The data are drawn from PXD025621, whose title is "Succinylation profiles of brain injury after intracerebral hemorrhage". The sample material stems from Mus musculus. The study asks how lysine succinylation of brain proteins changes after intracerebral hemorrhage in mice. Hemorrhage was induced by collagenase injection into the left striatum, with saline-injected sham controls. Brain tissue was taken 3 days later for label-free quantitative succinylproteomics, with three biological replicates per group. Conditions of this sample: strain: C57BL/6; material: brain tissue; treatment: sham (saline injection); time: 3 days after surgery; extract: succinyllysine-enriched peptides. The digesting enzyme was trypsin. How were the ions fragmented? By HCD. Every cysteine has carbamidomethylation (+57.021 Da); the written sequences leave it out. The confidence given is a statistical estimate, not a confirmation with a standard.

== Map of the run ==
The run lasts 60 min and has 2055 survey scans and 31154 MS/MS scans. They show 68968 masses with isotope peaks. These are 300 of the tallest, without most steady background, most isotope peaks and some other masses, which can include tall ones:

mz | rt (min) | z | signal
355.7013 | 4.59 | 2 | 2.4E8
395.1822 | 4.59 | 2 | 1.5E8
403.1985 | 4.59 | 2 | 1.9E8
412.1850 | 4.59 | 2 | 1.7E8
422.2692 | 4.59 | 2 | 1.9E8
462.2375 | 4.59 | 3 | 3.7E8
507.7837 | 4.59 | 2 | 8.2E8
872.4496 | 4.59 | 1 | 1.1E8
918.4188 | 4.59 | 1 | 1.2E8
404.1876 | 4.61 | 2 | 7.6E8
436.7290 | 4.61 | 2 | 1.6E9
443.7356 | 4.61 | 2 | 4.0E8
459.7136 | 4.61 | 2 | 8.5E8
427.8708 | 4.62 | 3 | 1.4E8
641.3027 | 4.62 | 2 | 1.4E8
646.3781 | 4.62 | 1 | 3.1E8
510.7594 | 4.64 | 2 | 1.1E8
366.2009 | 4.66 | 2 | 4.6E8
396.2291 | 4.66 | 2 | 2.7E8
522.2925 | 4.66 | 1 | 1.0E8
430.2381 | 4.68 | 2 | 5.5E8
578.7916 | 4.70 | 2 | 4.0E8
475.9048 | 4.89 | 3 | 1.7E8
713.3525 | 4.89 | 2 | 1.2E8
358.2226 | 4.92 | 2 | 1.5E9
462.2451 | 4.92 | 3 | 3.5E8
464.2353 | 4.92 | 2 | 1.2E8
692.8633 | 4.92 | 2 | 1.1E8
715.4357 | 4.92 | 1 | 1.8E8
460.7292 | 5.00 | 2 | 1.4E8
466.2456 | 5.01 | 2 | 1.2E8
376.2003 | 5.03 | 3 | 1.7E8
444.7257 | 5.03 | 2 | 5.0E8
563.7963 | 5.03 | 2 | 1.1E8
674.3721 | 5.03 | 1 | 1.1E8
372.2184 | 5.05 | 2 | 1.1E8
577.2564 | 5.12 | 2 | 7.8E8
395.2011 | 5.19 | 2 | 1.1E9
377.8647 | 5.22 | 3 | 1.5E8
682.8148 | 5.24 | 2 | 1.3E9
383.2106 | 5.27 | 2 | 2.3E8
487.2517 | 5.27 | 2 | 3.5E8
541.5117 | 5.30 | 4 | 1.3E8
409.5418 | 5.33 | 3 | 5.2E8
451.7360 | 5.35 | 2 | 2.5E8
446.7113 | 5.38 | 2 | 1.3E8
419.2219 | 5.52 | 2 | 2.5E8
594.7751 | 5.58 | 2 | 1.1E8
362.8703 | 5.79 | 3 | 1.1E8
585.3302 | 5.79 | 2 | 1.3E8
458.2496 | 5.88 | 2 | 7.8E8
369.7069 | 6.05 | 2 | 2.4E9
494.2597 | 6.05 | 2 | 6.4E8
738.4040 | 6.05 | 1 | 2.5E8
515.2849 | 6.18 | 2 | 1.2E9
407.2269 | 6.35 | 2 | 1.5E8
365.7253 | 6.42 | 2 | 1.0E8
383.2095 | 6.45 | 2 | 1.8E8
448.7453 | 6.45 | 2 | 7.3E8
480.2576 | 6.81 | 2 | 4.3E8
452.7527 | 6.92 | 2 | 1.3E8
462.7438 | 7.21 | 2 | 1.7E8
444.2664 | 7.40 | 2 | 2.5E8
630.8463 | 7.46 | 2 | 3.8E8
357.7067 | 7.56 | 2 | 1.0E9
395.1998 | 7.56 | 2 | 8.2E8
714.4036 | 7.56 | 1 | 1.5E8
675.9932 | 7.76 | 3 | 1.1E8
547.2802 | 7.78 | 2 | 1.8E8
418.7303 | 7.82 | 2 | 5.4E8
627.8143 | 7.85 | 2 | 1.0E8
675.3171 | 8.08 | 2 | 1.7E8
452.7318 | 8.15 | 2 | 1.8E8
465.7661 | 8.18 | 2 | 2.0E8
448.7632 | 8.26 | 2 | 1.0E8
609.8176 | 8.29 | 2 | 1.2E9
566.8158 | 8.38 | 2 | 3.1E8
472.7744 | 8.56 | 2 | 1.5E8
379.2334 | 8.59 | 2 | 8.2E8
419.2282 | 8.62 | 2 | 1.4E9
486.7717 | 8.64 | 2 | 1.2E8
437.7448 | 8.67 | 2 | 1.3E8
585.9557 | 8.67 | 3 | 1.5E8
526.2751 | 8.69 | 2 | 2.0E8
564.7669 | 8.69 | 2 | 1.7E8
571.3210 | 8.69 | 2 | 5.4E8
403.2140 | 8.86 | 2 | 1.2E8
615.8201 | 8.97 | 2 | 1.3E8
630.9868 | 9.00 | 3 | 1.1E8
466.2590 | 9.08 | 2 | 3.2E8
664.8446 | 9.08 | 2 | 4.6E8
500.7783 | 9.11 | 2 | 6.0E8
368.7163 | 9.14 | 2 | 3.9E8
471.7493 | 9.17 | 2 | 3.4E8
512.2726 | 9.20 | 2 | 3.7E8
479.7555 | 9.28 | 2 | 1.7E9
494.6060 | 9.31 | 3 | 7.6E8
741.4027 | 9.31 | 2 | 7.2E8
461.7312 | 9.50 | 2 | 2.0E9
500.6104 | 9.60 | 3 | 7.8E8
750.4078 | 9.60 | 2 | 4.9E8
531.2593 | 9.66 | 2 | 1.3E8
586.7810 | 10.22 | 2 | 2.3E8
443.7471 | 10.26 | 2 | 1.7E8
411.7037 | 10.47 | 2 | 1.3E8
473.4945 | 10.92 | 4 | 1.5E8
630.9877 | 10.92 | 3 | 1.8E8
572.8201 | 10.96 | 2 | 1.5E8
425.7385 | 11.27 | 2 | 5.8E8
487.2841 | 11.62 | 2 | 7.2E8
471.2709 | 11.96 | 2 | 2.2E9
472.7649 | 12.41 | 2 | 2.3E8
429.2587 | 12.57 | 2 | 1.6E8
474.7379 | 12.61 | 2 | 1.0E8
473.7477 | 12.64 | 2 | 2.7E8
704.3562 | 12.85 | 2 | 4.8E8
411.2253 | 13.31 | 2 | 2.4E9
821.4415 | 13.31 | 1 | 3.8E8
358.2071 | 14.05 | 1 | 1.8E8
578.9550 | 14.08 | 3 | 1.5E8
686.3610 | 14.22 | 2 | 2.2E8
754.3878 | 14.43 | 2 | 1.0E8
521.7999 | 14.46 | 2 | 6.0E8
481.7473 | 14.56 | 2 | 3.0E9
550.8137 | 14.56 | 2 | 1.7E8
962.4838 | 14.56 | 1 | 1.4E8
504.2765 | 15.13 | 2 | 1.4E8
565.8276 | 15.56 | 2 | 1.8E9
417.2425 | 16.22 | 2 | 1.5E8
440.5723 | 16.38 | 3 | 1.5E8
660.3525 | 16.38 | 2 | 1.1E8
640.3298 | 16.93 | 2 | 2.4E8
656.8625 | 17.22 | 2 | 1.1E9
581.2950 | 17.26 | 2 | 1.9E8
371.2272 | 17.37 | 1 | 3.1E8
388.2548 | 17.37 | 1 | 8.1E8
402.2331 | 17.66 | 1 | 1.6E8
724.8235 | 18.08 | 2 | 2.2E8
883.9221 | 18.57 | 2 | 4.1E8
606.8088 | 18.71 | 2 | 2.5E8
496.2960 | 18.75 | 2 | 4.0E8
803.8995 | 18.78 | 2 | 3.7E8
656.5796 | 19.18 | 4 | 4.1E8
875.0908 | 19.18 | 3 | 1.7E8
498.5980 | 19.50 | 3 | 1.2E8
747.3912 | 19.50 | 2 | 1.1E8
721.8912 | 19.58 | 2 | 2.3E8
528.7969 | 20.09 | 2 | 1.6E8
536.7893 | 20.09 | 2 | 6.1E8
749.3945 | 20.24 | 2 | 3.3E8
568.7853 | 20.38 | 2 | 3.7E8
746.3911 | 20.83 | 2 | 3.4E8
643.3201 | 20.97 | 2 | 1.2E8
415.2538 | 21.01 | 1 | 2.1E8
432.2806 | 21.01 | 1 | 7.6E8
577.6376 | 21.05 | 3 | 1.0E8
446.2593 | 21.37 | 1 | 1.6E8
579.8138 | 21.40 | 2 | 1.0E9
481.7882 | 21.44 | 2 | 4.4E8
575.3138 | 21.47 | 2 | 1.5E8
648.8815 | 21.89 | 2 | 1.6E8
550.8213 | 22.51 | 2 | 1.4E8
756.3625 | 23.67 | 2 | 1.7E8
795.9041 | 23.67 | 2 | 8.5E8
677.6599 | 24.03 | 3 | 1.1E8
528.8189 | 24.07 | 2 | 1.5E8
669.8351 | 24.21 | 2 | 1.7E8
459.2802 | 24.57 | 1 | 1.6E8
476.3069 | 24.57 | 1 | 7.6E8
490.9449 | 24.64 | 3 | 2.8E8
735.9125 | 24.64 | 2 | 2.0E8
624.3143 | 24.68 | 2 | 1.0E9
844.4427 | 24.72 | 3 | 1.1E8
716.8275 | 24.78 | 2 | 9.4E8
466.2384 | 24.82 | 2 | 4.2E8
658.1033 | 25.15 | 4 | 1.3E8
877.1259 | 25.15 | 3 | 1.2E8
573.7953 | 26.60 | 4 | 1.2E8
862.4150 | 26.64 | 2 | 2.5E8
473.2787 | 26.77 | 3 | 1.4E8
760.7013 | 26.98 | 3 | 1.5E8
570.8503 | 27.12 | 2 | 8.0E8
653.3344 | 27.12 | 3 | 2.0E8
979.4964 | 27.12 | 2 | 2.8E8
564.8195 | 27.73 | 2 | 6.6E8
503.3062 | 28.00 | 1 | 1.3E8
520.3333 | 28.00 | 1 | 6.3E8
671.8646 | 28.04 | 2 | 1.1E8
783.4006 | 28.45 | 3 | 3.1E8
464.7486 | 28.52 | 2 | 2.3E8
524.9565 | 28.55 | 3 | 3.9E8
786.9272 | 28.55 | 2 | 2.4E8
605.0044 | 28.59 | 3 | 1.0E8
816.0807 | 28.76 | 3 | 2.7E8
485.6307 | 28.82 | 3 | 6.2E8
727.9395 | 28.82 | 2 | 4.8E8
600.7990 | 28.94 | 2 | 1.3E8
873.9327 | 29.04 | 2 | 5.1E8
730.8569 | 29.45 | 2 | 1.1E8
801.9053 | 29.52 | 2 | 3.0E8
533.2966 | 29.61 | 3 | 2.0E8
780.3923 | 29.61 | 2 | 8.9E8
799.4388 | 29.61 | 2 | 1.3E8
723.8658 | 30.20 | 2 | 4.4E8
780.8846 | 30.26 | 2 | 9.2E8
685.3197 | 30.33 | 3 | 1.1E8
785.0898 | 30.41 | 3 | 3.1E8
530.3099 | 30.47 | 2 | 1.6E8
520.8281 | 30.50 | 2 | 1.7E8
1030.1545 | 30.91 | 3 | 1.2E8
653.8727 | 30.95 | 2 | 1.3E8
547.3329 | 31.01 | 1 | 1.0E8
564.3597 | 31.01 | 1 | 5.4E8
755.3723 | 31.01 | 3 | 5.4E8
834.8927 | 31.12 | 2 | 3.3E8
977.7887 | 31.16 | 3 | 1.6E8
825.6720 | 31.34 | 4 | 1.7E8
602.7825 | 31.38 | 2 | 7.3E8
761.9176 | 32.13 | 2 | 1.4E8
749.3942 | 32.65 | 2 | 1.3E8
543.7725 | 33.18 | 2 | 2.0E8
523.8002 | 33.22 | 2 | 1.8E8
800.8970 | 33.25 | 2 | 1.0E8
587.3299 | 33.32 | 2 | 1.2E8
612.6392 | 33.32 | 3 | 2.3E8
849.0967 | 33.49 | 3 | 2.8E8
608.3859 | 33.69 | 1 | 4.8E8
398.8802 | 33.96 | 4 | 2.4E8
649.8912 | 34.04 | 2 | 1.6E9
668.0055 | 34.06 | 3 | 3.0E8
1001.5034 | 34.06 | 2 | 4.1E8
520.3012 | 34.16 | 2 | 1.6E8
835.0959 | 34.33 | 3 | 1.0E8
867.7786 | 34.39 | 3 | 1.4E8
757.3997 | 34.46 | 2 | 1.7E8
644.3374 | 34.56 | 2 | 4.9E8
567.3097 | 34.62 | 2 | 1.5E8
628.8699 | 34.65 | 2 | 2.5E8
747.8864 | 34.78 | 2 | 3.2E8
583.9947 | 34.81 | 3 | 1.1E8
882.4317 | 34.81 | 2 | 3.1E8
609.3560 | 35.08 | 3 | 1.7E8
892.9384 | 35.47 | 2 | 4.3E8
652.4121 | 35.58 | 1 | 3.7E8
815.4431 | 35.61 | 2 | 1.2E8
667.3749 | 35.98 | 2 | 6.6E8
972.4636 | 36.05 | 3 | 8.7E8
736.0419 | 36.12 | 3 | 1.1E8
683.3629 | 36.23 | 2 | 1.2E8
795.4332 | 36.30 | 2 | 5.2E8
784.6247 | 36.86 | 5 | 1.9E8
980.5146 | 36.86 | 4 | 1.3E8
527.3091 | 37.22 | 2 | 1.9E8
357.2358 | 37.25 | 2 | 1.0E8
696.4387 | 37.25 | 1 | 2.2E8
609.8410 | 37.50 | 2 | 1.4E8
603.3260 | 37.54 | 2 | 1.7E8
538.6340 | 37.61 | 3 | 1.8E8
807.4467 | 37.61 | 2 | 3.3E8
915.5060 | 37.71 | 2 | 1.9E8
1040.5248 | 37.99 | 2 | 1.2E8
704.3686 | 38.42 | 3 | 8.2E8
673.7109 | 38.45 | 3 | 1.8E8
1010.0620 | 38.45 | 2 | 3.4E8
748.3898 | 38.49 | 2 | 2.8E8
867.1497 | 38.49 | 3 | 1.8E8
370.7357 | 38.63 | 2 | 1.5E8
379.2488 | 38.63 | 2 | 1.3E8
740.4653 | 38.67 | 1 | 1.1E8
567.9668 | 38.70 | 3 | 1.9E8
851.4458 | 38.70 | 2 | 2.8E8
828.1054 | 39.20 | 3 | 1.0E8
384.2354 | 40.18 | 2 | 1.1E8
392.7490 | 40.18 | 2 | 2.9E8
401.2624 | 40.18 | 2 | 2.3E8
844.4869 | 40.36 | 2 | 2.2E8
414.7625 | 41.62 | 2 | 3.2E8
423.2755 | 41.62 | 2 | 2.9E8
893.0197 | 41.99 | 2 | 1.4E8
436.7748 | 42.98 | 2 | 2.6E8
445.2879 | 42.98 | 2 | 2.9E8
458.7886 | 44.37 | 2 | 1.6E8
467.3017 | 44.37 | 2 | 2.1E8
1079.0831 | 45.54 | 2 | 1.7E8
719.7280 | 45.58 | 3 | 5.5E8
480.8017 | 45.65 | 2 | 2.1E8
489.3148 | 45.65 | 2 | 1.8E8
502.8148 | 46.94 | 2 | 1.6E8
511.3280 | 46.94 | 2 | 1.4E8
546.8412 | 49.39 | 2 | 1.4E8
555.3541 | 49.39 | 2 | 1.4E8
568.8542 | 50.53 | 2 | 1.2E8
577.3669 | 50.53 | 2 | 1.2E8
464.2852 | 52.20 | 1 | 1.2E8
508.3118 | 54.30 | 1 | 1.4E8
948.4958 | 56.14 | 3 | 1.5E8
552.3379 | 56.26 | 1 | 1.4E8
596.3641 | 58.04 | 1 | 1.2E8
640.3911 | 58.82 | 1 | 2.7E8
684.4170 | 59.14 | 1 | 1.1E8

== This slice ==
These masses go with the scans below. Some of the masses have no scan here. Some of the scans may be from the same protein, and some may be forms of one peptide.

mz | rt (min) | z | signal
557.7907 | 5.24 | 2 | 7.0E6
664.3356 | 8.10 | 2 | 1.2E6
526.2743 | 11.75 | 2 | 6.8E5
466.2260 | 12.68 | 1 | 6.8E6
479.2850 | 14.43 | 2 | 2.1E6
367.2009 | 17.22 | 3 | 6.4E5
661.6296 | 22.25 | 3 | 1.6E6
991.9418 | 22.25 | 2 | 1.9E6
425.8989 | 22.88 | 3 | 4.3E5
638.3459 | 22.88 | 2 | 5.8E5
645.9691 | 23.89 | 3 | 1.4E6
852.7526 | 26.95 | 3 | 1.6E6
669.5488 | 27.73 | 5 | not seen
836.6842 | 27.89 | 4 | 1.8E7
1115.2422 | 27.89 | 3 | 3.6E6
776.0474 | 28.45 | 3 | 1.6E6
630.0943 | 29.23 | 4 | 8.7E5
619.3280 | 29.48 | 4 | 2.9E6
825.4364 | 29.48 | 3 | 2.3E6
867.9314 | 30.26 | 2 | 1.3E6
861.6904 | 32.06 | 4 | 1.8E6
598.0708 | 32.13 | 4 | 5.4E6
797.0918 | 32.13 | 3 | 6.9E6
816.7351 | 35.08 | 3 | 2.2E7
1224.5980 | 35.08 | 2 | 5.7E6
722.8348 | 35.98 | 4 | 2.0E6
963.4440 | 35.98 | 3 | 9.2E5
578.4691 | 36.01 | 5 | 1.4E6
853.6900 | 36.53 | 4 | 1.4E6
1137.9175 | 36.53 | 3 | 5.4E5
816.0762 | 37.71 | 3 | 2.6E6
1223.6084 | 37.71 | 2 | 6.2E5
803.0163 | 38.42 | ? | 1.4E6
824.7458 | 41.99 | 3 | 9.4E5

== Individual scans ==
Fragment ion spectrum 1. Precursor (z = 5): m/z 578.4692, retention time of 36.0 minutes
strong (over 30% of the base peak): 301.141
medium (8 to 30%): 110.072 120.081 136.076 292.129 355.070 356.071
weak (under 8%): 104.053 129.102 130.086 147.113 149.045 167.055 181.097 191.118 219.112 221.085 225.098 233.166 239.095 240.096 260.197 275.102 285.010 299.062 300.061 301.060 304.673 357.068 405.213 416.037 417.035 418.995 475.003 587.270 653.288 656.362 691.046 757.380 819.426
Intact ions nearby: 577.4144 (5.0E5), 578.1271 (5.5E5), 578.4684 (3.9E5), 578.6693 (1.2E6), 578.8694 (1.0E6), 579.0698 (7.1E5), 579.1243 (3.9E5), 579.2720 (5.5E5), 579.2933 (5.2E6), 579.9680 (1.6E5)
Peak assignments: y1 147.113; y2 260.197; y5 656.362; y6 819.426; y9++ 587.270; b2 292.129; b3 405.213; y1-H2O 129.102; y1-NH3 130.086; b2-NH3 275.102; imm(M) 104.053; imm(H) 110.072; imm(F) 120.081; imm(Y) 136.076
First choice: YQLFAFISHMGTSTMCGHYVCHIK
Est. probability: 90%

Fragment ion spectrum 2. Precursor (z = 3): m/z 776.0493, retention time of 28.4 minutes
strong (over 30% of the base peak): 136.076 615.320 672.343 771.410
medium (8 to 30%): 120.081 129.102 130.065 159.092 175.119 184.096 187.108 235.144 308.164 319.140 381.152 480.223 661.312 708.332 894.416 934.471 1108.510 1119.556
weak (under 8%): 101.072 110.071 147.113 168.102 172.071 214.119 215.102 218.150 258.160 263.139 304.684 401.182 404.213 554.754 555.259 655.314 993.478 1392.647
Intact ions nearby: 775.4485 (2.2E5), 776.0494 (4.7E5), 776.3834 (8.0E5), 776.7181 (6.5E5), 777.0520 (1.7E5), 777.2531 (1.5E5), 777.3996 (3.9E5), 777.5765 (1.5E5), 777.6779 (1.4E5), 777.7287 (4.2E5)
Peak assignments: y1 175.119; y5 615.320; y5++ 308.164; y6 672.343; y7 771.410; y8 934.471; y11 1119.556; b3 381.152; b4 480.223; b5 708.332; b6 894.416; b7 993.478; b8 1108.510; b8++ 554.754; b11++ 661.312; b12 1392.647; y6-NH3 655.314; internal VD-CO 187.108; internal VGG 214.119; internal VD 215.102; internal YV-CO 235.144; internal YV 263.139; internal WVD 401.182; imm(Q) 101.072; imm(H) 110.071; imm(Y) 136.076; imm(W) 159.092; b8++ isotope 555.259
First choice: NEHVK[Succinyl]WVDVGGAYVGPTQNR
Est. probability: 90%

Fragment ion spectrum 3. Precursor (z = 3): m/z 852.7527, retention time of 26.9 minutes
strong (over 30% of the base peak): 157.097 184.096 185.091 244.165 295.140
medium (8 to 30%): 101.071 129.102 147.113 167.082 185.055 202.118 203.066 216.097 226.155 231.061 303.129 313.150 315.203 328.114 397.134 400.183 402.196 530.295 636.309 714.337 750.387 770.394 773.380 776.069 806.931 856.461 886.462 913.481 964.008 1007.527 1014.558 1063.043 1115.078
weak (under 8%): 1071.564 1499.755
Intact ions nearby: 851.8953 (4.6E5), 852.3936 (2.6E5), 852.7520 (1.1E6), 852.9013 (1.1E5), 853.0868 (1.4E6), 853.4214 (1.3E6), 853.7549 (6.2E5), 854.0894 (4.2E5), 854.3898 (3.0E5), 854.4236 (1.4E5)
Peak assignments: y1 147.113; y2 244.165; y3 315.203; y5 530.295; y7 773.380; y8 886.462; y9 1014.558; y13 1499.755; y13++ 750.387; y14++ 806.931; y15++ 856.461; y16++ 913.481; y17++ 964.008; y18++ 1007.527; y19++ 1071.564; y20++ 1115.078; y21+++ 776.069; b2 231.061; b3 328.114; y1-H2O 129.102; y2-H2O 226.155; y19-NH3++ 1063.043; b4-H2O 397.134; a2 203.066; internal PS-CO 157.097; internal PS-H2O 167.082; internal PS 185.091; internal SQ 216.097; internal PSQ-H2O 295.140; internal SQS 303.129; internal PSQ 313.150; internal PSQS 400.183; internal STNV 402.196; imm(Q) 101.071
First choice: DDPSQSTNVLGEAK[Succinyl]KLNESQAPK
Est. probability: 95%

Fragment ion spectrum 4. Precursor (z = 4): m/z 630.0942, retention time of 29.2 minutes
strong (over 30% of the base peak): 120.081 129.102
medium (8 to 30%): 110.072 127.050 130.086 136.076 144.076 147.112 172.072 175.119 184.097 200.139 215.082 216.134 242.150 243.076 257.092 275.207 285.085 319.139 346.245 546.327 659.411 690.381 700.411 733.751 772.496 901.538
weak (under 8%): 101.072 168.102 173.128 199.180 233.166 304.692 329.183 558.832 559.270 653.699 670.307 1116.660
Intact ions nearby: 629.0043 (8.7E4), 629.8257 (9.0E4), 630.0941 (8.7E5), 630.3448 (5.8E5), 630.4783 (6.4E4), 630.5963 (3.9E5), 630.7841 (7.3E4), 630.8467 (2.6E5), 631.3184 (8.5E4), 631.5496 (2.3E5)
Peak assignments: y1 147.112; y2 275.207; y3 346.245; y5 546.327; y6 659.411; y7 772.496; y8 901.538; y10 1116.660; y10++ 558.832; y13++ 700.411; y20+++ 733.751; b2 172.072; b3 319.139; y1-H2O 129.102; y1-NH3 130.086; a2 144.076; internal AK 200.139; internal SK 216.134; internal IQ 242.150; internal IQS 329.183; imm(Q) 101.072; imm(F) 120.081
First choice: NGFIQSLKDDPSVSKEILAEAKK
Est. probability: 99%

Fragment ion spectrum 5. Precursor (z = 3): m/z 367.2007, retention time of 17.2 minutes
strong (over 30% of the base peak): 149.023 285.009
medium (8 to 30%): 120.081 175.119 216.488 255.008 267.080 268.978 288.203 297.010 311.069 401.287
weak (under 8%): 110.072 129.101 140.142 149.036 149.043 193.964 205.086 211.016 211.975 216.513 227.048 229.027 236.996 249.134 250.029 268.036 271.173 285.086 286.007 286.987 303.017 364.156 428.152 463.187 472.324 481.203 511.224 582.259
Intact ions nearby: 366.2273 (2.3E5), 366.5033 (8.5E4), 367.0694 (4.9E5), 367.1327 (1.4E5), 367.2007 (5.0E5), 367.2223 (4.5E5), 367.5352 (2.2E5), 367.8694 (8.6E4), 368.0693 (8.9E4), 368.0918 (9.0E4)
Peak assignments: y1 175.119; y2 288.203; y3 401.287; y4 472.324; b3 481.203; y2-NH3 271.173; imm(H) 110.072; imm(F) 120.081
First choice: K[Succinyl]HDFAIIR
Est. probability: 80%

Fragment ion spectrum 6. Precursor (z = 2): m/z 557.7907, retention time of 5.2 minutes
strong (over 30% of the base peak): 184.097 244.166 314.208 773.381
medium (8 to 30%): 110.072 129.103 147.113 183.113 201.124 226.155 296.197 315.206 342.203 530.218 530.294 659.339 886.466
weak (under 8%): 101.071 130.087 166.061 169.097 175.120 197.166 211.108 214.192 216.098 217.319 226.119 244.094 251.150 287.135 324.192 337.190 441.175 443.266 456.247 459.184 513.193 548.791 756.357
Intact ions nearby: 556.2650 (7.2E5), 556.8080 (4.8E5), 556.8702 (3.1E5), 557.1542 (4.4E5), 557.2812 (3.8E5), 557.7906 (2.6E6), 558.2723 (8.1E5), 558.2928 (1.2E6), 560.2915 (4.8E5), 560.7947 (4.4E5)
Against scan 3, the neutral mass is about 1441.67 Da lighter. Shared peaks include that scan's y1, y2, y3, y5, y7 and y8.
Peak assignments: y1 147.113; y2 244.166; y3 315.206; y4 443.266; y5 530.294; y6 659.339; y7 773.381; y8 886.466; b2 342.203; b3 456.247; y1-H2O 129.103; y1-NH3 130.087; y2-H2O 226.155; y7-NH3 756.357; b2-H2O 324.192; a1 201.124; a2 314.208; prec-H2O++ 548.791; internal AP 169.097; internal SQ 216.098; internal NE 244.094; internal SQA 287.135; internal NESQ 459.184; imm(Q) 101.071
First choice: K[Succinyl]LNESQAPK
Est. probability: 99%

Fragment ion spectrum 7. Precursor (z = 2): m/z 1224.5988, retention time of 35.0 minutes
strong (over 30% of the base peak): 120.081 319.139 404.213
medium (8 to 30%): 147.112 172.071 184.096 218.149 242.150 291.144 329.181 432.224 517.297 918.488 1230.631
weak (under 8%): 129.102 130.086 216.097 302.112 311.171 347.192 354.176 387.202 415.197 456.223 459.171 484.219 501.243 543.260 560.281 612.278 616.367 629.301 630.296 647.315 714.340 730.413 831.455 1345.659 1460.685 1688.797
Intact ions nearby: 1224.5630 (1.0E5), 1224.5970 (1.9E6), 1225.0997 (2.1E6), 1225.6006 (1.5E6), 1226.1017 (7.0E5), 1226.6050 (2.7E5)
Peak assignments: y1 147.112; y2 218.149; y3 347.192; y4 404.213; y5 517.297; y6 616.367; y7 730.413; y8 831.455; y9 918.488; y12 1230.631; y13 1345.659; y14 1460.685; y15 1688.797; b2 172.071; b3 319.139; b4 432.224; b5 560.281; b6 647.315; y1-H2O 129.102; y1-NH3 130.086; y3-H2O 329.181; b3-NH3 302.112; b4-NH3 415.197; b5-NH3 543.260; b6-H2O 629.301; a3 291.144; internal QS 216.097; internal IQ 242.150; internal K[Succinyl]DD 459.171; imm(F) 120.081
First choice: NGFIQSLK[Succinyl]DDPSQSTNVLGEAK
Est. probability: 99%

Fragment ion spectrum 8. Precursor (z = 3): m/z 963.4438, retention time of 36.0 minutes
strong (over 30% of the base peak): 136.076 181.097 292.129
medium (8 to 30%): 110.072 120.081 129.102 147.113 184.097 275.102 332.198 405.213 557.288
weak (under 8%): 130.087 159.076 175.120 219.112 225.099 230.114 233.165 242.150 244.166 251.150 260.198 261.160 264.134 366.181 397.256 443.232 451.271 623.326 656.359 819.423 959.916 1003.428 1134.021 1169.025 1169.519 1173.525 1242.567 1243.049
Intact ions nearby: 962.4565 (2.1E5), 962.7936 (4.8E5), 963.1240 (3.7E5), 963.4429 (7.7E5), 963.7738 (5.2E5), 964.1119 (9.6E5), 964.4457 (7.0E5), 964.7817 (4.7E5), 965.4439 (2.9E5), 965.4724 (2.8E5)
The same neutral mass as scan 1, in a different charge state and at about the same time. The peaks in common include scan 1's b2, b3, y1, y2, y5 and y6.
Peak assignments: y1 147.113; y2 260.198; y3 397.256; y4 557.288; y5 656.359; y6 819.423; y9 1173.525; y16++ 959.916; y17++ 1003.428; y20++ 1169.025; y21++ 1242.567; b2 292.129; b3 405.213; b5 623.326; y1-H2O 129.102; y1-NH3 130.087; b2-NH3 275.102; a2 264.134; internal GT 159.076; internal FA 219.112; internal SH 225.099; internal LF-CO 233.165; internal QL 242.150; internal HI 251.150; internal LF 261.160; internal LFA 332.198; internal FAF 366.181; imm(H) 110.072; imm(F) 120.081; imm(Y) 136.076; y20++ isotope 1169.519
First choice: YQLFAFISHMGTSTMCGHYVCHIK
Est. probability: 99%

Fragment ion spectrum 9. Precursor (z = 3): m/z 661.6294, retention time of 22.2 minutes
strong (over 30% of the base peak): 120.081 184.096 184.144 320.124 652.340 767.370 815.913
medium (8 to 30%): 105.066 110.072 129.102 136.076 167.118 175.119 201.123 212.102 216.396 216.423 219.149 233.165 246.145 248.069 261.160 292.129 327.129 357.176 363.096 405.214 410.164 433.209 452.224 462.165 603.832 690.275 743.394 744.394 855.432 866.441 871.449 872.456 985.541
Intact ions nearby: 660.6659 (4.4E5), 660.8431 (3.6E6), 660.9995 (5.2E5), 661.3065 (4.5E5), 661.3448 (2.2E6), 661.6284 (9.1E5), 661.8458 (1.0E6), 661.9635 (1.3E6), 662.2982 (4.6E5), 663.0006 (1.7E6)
Peak assignments: y1 175.119; y3 452.224; y5 652.340; y6 767.370; y7 866.441; b2 248.069; b3 363.096; b4 462.165; b5 690.275; internal PND 327.129; imm(Y) 136.076
First choice: SCDVK[Succinyl]PNDTVDSLYNR
Est. probability: 99%

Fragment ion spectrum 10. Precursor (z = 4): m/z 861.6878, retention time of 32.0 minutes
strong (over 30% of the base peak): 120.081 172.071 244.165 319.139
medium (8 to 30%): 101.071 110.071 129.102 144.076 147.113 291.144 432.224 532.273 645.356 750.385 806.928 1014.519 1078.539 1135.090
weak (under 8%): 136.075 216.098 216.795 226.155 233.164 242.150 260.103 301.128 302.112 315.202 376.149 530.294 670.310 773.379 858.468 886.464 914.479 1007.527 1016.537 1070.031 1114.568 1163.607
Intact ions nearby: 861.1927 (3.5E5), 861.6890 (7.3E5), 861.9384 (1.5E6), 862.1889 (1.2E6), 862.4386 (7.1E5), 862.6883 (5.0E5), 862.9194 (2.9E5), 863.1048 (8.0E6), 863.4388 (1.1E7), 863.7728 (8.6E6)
Compared with scan 3, this peptide measures about 887.49 Da heavier. Recurring here: scan 3's y2, y3, y5, y7, y8, y13++, y14++ and y18++.
Peak assignments: y1 147.113; y2 244.165; y3 315.202; y5 530.294; y7 773.379; y8 886.464; y9 1114.568; y13++ 750.385; y14++ 806.928; y18++ 1007.527; y21++ 1163.607; b2 172.071; b3 319.139; b4 432.224; y1-H2O 129.102; y2-H2O 226.155; b3-H2O 301.128; b3-NH3 302.112; a2 144.076; a3 291.144; internal QS 216.098; internal IQ 242.150; imm(Q) 101.071; imm(F) 120.081
First choice: NGFIQSLKDDPSQSTNVLGEAKK[Succinyl]LNESQAPK
Est. probability: 80%
Lower-ranked matches: NGFIQSLKDDPSQSTNVLGEAK[Succinyl]KLNESQAPK, 10%

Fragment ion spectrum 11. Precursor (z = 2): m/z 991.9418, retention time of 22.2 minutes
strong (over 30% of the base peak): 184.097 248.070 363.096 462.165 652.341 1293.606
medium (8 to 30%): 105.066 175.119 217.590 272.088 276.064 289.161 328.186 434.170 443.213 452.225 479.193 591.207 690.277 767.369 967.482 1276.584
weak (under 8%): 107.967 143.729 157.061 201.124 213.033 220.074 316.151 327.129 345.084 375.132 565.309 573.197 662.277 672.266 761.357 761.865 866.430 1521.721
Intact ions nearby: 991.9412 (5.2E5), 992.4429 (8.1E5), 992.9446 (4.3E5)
Same neutral mass as scan 9, in a different charge state and at about the same time. The peaks in common include scan 9's b3, b4, b5, y1, y3, y5, y6 and y7.
Peak assignments: y1 175.119; y2 289.161; y3 452.225; y4 565.309; y5 652.341; y6 767.369; y7 866.430; y8 967.482; y11 1293.606; y12 1521.721; y12++ 761.357; b2 248.070; b3 363.096; b4 462.165; b5 690.277; y11-NH3 1276.584; b3-H2O 345.084; b5-H2O 672.266; a2 220.074; a4 434.170; a5 662.277; internal TV 201.124; internal CD 276.064; internal DTV 316.151; internal PND 327.129; internal VK[Succinyl] 328.186; internal CDV 375.132; internal DVK[Succinyl] 443.213; y12++ isotope 761.865
First choice: SCDVK[Succinyl]PNDTVDSLYNR
Est. probability: 99%

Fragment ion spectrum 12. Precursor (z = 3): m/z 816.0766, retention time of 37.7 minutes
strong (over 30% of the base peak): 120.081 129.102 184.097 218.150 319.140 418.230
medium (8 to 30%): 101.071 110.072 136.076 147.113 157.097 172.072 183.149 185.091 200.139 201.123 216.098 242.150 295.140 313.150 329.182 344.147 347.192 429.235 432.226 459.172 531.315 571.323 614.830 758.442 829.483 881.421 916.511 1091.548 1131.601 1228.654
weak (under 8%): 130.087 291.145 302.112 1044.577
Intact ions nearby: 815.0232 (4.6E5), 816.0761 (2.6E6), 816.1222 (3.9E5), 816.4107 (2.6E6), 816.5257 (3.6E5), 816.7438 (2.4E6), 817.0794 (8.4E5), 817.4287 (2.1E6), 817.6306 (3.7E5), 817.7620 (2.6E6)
Peak assignments: y1 147.113; y2 218.150; y3 347.192; y4 418.230; y5 531.315; y7 758.442; y8 829.483; y9 916.511; y10 1044.577; y11 1131.601; y12 1228.654; y12++ 614.830; b2 172.072; b3 319.140; b4 432.226; y1-H2O 129.102; y1-NH3 130.087; y2-H2O 200.139; y2-NH3 201.123; y3-H2O 329.182; b3-NH3 302.112; a3 291.145; internal PS-CO 157.097; internal PS 185.091; internal QS 216.098; internal IQ 242.150; internal PSQ-H2O 295.140; internal PSQ 313.150; internal K[Succinyl]D 344.147; internal SLK[Succinyl] 429.235; internal K[Succinyl]DD 459.172; imm(Q) 101.071; imm(F) 120.081
First choice: NGFIQSLK[Succinyl]DDPSQSANLLAEAK
Est. probability: 99%

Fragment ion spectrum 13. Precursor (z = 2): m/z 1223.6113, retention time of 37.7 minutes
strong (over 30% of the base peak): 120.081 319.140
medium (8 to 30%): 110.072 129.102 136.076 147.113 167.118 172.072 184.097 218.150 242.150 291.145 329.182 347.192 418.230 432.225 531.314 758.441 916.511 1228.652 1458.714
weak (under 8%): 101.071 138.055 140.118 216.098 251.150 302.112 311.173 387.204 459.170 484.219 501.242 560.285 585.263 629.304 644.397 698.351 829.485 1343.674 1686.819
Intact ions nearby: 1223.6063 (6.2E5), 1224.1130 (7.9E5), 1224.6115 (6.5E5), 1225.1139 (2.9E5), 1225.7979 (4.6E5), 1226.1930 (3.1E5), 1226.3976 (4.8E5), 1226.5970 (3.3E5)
Same neutral mass as scan 12, in a different charge state and at about the same time. Shared peaks include scan 12's y2, y3, y4, y5, y7, y8, y9 and y12.
Peak assignments: y1 147.113; y2 218.150; y3 347.192; y4 418.230; y5 531.314; y6 644.397; y7 758.441; y8 829.485; y9 916.511; y12 1228.652; y13 1343.674; y14 1458.714; y15 1686.819; b2 172.072; b3 319.140; b4 432.225; b5 560.285; y1-H2O 129.102; y3-H2O 329.182; b3-NH3 302.112; b6-H2O 629.304; a3 291.145; internal QS 216.098; internal IQ 242.150; internal K[Succinyl]DD 459.170; internal PSQSAN 585.263; imm(Q) 101.071; imm(F) 120.081
First choice: NGFIQSLK[Succinyl]DDPSQSANLLAEAK
Est. probability: 99%

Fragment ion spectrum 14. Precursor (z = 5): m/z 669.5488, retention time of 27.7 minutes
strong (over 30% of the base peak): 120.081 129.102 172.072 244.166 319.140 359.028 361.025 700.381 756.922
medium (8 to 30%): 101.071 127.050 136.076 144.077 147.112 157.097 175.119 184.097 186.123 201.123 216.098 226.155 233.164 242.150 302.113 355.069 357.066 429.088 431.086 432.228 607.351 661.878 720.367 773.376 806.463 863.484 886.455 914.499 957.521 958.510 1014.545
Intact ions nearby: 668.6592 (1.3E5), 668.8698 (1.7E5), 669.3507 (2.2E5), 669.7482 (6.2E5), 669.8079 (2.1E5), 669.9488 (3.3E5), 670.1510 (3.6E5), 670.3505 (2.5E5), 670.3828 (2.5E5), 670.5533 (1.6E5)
Relative to scan 3, the neutral mass is about 787.47 Da heavier. Shared peaks include scan 3's y1, y2, y7, y8 and y9.
Peak assignments: y1 147.112; y2 244.166; y7 773.376; y8 886.455; y9 1014.545; y11++ 607.351; y13++ 700.381; y14++ 756.922; y15++ 806.463; y16++ 863.484; y18++ 957.521; b2 172.072; b3 319.140; b4 432.228; y1-H2O 129.102; y2-H2O 226.155; b3-NH3 302.113; a2 144.077; internal SL 201.123; internal QS 216.098; internal IQ 242.150; imm(Q) 101.071; imm(F) 120.081
First choice: NGFIQSLKDDPSQSTNVLGEAKKLNESQAPK
Est. probability: 90%

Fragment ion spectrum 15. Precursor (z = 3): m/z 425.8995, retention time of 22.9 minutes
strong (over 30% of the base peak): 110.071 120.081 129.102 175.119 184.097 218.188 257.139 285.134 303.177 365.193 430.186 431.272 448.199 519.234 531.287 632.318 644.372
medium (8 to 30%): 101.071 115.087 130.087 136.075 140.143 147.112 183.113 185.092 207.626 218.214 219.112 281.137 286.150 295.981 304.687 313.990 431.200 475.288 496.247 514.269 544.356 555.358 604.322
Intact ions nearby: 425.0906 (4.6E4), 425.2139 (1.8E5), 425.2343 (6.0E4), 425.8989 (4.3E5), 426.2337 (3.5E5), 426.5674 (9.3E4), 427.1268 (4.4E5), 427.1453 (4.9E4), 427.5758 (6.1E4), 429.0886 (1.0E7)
Peak assignments: y1 175.119; y2 303.177; y3 531.287; y4 644.372; b2 285.134; b3 448.199; b4 519.234; b5 632.318; y2-NH3 286.150; b3-H2O 430.186; a2 257.139; a5 604.322; imm(Q) 101.071; imm(H) 110.071; imm(F) 120.081; imm(Y) 136.075
First choice: HFYALLK[Succinyl]QR
Est. probability: 99%

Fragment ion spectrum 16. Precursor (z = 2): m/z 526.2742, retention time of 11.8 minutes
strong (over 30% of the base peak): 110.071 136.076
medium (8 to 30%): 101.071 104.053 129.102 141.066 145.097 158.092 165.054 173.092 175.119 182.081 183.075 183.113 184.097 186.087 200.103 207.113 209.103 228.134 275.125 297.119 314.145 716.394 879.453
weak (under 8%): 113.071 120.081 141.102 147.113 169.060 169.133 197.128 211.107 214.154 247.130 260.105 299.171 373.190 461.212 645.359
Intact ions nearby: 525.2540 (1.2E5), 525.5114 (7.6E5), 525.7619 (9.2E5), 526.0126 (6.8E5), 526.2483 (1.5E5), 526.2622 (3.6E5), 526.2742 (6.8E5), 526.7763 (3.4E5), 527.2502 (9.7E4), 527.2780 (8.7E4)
Peak assignments: y1 175.119; y4 645.359; y5 716.394; y6 879.453; b2 173.092; y1-NH3 158.092; a2 145.097; imm(Y) 136.076
First choice: TAYAEK[Succinyl]LR
Est. probability: 99%

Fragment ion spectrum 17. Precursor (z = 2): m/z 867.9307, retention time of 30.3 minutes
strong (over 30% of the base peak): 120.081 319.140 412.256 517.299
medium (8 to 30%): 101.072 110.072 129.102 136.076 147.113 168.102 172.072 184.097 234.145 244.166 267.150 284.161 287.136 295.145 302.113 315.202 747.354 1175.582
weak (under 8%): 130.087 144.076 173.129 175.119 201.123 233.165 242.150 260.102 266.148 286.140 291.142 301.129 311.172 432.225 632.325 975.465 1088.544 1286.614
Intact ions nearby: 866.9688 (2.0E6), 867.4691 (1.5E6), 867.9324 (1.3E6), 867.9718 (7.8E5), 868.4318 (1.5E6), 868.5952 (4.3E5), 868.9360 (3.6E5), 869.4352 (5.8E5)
Against scan 4, the neutral mass is about 782.50 Da lighter. The peaks in common include scan 4's b2, b3 and y1.
Peak assignments: y1 147.113; y2 234.145; y5 517.299; y6 632.325; y7 747.354; y8 975.465; y9 1088.544; y10 1175.582; b2 172.072; b3 319.140; b4 432.225; y1-H2O 129.102; y1-NH3 130.087; y3-H2O 315.202; y11-NH3 1286.614; b3-H2O 301.129; b3-NH3 302.113; a2 144.076; internal SL-CO 173.129; internal SL 201.123; internal IQ 242.150; internal PSV-H2O 266.148; internal PSV 284.161; imm(Q) 101.072; imm(F) 120.081
First choice: NGFIQSLK[Succinyl]DDPSVSK
Est. probability: 99%

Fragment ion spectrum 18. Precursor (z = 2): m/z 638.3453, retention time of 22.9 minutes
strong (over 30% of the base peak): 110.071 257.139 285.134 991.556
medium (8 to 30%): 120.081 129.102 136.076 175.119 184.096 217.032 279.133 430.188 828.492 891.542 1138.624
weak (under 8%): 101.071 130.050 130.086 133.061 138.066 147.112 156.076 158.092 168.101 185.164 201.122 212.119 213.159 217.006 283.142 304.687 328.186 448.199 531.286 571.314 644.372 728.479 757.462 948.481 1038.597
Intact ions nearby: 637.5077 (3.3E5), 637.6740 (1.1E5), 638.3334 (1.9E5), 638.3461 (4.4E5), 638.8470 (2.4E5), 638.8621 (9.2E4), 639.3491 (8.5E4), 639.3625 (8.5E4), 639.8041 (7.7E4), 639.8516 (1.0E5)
The same neutral mass as scan 15, in a different charge state and at about the same time. Recurring here: scan 15's b2, b3, y1, y3 and y4.
Peak assignments: y1 175.119; y3 531.286; y4 644.372; y5 757.462; y6 828.492; y7 991.556; y8 1138.624; b2 285.134; b3 448.199; y1-NH3 158.092; b3-H2O 430.188; a2 257.139; imm(Q) 101.071; imm(H) 110.071; imm(F) 120.081; imm(Y) 136.076
First choice: HFYALLK[Succinyl]QR
Est. probability: 99%

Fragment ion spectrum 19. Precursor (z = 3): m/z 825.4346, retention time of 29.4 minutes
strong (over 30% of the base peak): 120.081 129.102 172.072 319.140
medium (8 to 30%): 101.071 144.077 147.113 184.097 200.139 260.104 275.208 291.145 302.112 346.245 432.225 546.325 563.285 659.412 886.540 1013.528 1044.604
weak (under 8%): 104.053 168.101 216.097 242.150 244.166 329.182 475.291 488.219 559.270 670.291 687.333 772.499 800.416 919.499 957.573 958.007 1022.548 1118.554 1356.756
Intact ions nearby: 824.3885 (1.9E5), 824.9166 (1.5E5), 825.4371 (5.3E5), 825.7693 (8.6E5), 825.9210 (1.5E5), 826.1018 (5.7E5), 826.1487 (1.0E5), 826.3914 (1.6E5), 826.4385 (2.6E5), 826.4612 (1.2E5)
Compared with scan 13, the neutral mass is about 28.07 Da heavier. The peaks in common include scan 13's b2, b3, b4 and y1.
Peak assignments: y1 147.113; y2 275.208; y3 346.245; y4 475.291; y5 546.325; y6 659.412; y7 772.499; y8 886.540; y9 957.573; y10 1044.604; y13 1356.756; y18++ 958.007; b2 172.072; b3 319.140; b4 432.225; b10 1118.554; y1-H2O 129.102; y19-NH3++ 1013.528; b3-NH3 302.112; a2 144.077; a3 291.145; internal AK 200.139; internal QS 216.097; internal IQ 242.150; internal IQS 329.182; imm(Q) 101.071; imm(F) 120.081
First choice: NGFIQSLKDDPSQSANLLAEAKK
Est. probability: 99%

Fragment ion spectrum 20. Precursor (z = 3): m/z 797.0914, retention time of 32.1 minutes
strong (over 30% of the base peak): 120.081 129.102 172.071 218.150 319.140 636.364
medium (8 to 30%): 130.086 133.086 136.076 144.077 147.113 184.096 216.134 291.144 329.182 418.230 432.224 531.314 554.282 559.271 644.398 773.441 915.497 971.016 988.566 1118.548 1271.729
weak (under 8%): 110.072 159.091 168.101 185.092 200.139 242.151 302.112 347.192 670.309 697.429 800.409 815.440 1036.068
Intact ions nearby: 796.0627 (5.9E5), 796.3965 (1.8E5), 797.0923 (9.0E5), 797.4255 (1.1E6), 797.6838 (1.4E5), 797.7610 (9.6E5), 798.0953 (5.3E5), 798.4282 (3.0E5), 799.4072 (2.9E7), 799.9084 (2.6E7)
Relative to scan 4, this peptide measures about 128.10 Da lighter. Shared peaks include scan 4's b2, b3 and y1. Moved by the same mass: that scan's y3 to 218.150 (y2 here), y5 to 418.230 (y4 here), y6 to 531.314 (y5 here), y7 to 644.398 (y6 here), y8 to 773.441 (y7 here).
Peak assignments: y1 147.113; y2 218.150; y3 347.192; y4 418.230; y5 531.314; y6 644.398; y7 773.441; y9 988.566; y12 1271.729; y12++ 636.364; y15++ 815.440; y17++ 915.497; y19++ 1036.068; b2 172.071; b3 319.140; b4 432.224; b10 1118.548; y1-H2O 129.102; y1-NH3 130.086; y2-H2O 200.139; y3-H2O 329.182; y18-NH3++ 971.016; b3-NH3 302.112; b15-NH3++ 800.409; a2 144.077; a3 291.144; internal PS 185.092; internal SK 216.134; internal IQ 242.151; imm(F) 120.081
First choice: NGFIQSLKDDPSVSKEILAEAK
Est. probability: 99%

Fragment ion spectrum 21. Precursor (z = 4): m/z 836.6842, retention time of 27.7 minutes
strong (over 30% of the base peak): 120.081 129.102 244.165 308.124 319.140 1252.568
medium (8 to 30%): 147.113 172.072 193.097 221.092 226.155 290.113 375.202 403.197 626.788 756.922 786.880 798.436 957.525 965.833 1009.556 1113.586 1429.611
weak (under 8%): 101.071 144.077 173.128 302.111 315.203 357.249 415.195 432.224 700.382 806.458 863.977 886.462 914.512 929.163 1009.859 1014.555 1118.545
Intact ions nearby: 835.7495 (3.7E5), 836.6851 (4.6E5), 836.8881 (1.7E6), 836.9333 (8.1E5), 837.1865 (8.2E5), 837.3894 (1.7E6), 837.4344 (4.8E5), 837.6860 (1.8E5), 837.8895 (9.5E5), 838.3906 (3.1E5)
Same neutral mass as scan 14, at another charge and at about the same time. The peaks in common include scan 14's y1, y2, y8, y9, y13++, y14++, y15++ and y18++.
Peak assignments: y1 147.113; y2 244.165; y3 315.203; y8 886.462; y9 1014.555; y13++ 700.382; y14++ 756.922; y15++ 806.458; y18++ 957.525; y21++ 1113.586; b2 172.072; b3 319.140; b4 432.224; b10 1118.545; y1-H2O 129.102; y2-H2O 226.155; b3-NH3 302.111; b4-NH3 415.195; a2 144.077; imm(Q) 101.071; imm(F) 120.081
First choice: NGFIQSLKDDPSQSTNVLGEAKKLNESQAPK
Est. probability: 90%

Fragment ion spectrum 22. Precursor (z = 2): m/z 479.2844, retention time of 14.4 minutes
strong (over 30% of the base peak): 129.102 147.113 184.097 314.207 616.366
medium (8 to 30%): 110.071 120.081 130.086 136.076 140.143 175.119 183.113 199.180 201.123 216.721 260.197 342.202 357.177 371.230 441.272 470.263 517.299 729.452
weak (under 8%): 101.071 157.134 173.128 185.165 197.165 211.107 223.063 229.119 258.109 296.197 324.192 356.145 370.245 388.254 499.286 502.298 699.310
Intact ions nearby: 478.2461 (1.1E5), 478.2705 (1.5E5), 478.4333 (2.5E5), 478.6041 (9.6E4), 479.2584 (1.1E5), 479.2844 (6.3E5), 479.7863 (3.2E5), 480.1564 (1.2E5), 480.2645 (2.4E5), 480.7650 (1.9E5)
Peak assignments: y1 147.113; y2 260.197; y3 388.254; y4 517.299; y5 616.366; y6 729.452; b2 342.202; b3 441.272; y1-H2O 129.102; y1-NH3 130.086; y3-H2O 370.245; y3-NH3 371.230; y4-H2O 499.286; b2-H2O 324.192; a1 201.123; a2 314.207; internal VE-H2O 211.107; internal VE 229.119; internal EQ 258.109; internal VEQ 357.177; internal LVEQ 470.263; imm(Q) 101.071
First choice: K[Succinyl]LVEQLK
Est. probability: 99%

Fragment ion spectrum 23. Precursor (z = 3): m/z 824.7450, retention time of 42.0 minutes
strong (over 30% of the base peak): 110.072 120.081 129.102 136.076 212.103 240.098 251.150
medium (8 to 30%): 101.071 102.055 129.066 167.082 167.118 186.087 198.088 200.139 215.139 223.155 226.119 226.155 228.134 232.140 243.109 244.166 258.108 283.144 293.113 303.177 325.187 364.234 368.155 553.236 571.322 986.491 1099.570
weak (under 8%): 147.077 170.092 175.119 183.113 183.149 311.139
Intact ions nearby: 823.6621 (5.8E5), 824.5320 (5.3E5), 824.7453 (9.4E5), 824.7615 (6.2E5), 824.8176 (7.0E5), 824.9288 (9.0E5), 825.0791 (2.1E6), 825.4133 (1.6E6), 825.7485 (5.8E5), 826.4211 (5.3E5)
Peak assignments: y1 175.119; y2 303.177; y8 986.491; y9 1099.570; b2 258.108; b2-H2O 240.098; b3-H2O 368.155; b5-H2O 553.236; a1 102.055; internal NA 186.087; internal NL-CO 200.139; internal PN 212.103; internal LT 215.139; internal LH-CO 223.155; internal NL 228.134; internal QN 243.109; internal LH 251.150; internal FY-CO 283.144; internal YE 293.113; internal FY 311.139; internal LPN 325.187; internal ILH 364.234; imm(Q) 101.071; imm(H) 110.072; imm(F) 120.081; imm(Y) 136.076
First choice: EQQNAFYEILHLPNLTEEQR
Est. probability: 90%

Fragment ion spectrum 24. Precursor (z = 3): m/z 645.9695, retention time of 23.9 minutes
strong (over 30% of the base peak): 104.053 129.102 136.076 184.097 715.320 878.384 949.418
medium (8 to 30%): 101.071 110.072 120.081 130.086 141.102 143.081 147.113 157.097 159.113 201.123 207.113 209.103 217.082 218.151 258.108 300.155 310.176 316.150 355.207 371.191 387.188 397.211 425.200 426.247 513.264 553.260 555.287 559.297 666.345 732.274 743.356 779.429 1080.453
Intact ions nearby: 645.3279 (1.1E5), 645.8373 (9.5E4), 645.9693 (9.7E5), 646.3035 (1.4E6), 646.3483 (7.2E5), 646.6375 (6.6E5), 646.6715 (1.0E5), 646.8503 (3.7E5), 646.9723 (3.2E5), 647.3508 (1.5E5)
Peak assignments: y1 147.113; y2 218.151; y3 355.207; y4 426.247; y5 555.287; y6 715.320; y7 878.384; y8 949.418; y9 1080.453; b7 743.356; y1-H2O 129.102; y1-NH3 130.086; y2-NH3 201.123; b3-H2O 397.211; a2 159.113; internal AA 143.081; internal AH 209.103; internal AAD 258.108; internal K[Succinyl]A 300.155; internal SK[Succinyl] 316.150; internal K[Succinyl]AA 371.191; internal SK[Succinyl]A 387.188; imm(M) 104.053; imm(H) 110.072; imm(Y) 136.076
First choice: VSK[Succinyl]AAADLMAYCEAHAK
Est. probability: 99%

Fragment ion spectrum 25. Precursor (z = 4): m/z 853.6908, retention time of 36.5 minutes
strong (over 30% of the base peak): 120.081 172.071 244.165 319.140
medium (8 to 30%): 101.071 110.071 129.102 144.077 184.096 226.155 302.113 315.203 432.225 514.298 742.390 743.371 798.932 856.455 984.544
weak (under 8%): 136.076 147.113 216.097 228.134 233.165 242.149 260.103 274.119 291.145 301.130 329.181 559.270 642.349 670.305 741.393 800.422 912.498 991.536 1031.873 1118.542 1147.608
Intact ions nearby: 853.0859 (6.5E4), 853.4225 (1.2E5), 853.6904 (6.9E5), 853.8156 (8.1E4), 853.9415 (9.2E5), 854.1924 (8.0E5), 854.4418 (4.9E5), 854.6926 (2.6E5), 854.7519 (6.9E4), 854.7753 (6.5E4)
Against scan 13, the neutral mass is about 965.53 Da heavier. The peaks in common include scan 13's b2, b3, b4 and y1.
Peak assignments: y1 147.113; y2 244.165; y3 315.203; y5 514.298; y7 743.371; y8 856.455; y9 984.544; y11++ 642.349; y13++ 742.390; y14++ 798.932; y16++ 912.498; y18++ 991.536; y21++ 1147.608; y28+++ 1031.873; b2 172.071; b3 319.140; b4 432.225; b10 1118.542; y1-H2O 129.102; y2-H2O 226.155; b3-H2O 301.130; b3-NH3 302.113; a2 144.077; a3 291.145; internal QS 216.097; internal NL 228.134; internal IQ 242.149; internal IQS 329.181; imm(Q) 101.071; imm(F) 120.081
First choice: NGFIQSLKDDPSQSANLLAEAK[Succinyl]KLNDAQAPK
Est. probability: 90%
Lower-ranked matches: NGFIQSLKDDPSQSANLLAEAKK[Succinyl]LNDAQAPK, 5%

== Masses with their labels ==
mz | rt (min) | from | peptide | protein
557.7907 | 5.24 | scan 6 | K[Succinyl]LNESQAPK | spa of Staphylococcus aureus, a contaminant
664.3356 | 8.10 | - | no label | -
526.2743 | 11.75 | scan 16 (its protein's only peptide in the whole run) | TAYAEK[Succinyl]LR | Pgp (rests on one peptide)
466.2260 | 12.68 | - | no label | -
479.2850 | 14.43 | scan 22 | K[Succinyl]LVEQLK | Gng2 (or a close relative)
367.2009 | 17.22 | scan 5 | K[Succinyl]HDFAIIR (uncertain) | Dhtkd1, if the peptide is right
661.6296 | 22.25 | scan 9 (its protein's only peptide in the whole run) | SCDVK[Succinyl]PNDTVDSLYNR | Aldh1l2 (rests on one peptide)
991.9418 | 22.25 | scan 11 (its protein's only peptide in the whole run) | SCDVK[Succinyl]PNDTVDSLYNR | Aldh1l2 (rests on one peptide)
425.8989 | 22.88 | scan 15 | HFYALLK[Succinyl]QR | Dhtkd1
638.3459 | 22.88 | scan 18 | HFYALLK[Succinyl]QR | Dhtkd1
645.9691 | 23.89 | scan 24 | VSK[Succinyl]AAADLMAYCEAHAK | Gng2
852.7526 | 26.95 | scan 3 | DDPSQSTNVLGEAK[Succinyl]KLNESQAPK | spa of Staphylococcus aureus, a contaminant
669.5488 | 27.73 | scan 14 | NGFIQSLKDDPSQSTNVLGEAKKLNESQAPK | spa of Staphylococcus aureus, a contaminant
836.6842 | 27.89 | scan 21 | NGFIQSLKDDPSQSTNVLGEAKKLNESQAPK | spa of Staphylococcus aureus, a contaminant
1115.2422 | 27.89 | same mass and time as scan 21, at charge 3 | NGFIQSLKDDPSQSTNVLGEAKKLNESQAPK | spa of Staphylococcus aureus, a contaminant
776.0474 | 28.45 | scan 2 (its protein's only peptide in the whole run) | NEHVK[Succinyl]WVDVGGAYVGPTQNR | Maoa (rests on one peptide)
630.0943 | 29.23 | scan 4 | NGFIQSLKDDPSVSKEILAEAKK | spa of Staphylococcus aureus, a contaminant
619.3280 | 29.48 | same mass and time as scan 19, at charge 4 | NGFIQSLKDDPSQSANLLAEAKK | spa of Staphylococcus aureus, a contaminant
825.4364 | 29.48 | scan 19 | NGFIQSLKDDPSQSANLLAEAKK | spa of Staphylococcus aureus, a contaminant
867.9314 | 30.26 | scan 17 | NGFIQSLK[Succinyl]DDPSVSK | spa of Staphylococcus aureus, a contaminant
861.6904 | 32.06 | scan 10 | NGFIQSLKDDPSQSTNVLGEAKK[Succinyl]LNESQAPK (site uncertain) | spa of Staphylococcus aureus, a contaminant
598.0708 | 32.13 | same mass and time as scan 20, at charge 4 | NGFIQSLKDDPSVSKEILAEAK | spa of Staphylococcus aureus, a contaminant
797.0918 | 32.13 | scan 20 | NGFIQSLKDDPSVSKEILAEAK | spa of Staphylococcus aureus, a contaminant
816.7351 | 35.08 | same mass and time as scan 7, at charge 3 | NGFIQSLK[Succinyl]DDPSQSTNVLGEAK | spa of Staphylococcus aureus, a contaminant
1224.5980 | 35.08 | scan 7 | NGFIQSLK[Succinyl]DDPSQSTNVLGEAK | spa of Staphylococcus aureus, a contaminant
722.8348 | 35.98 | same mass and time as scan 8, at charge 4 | YQLFAFISHMGTSTMCGHYVCHIK | Usp5
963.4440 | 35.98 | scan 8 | YQLFAFISHMGTSTMCGHYVCHIK | Usp5
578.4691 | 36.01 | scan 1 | YQLFAFISHMGTSTMCGHYVCHIK | Usp5
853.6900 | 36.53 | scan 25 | NGFIQSLKDDPSQSANLLAEAK[Succinyl]KLNDAQAPK (site uncertain) | spa of Staphylococcus aureus, a contaminant
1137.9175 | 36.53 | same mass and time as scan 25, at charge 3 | NGFIQSLKDDPSQSANLLAEAK[Succinyl]KLNDAQAPK (site uncertain) | spa of Staphylococcus aureus, a contaminant
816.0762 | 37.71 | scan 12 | NGFIQSLK[Succinyl]DDPSQSANLLAEAK | spa of Staphylococcus aureus, a contaminant
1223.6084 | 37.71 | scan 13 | NGFIQSLK[Succinyl]DDPSQSANLLAEAK | spa of Staphylococcus aureus, a contaminant
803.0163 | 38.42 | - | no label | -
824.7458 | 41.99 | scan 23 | EQQNAFYEILHLPNLTEEQR | spa of Staphylococcus aureus, a contaminant

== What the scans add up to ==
- Scans 3, 4, 6, 7, 10, 12, 13, 14, 17, 19, 20, 21, 23 and 25: 11 peptides of Immunoglobulin G-binding protein A (spa, P38507, Staphylococcus aureus), a common contaminant. These scans cover residues 123-153, 181-203, 239-269 and 277-319 of its 508 residues.
- Scans 22 and 24: 2 peptides of Guanine nucleotide-binding protein G(I)/G(S)/G(O) subunit gamma-2 (Gng2, P63213). These scans cover residues 14-20 and 30-46 of its 71 residues. 1 of the peptides could also come from a close relative.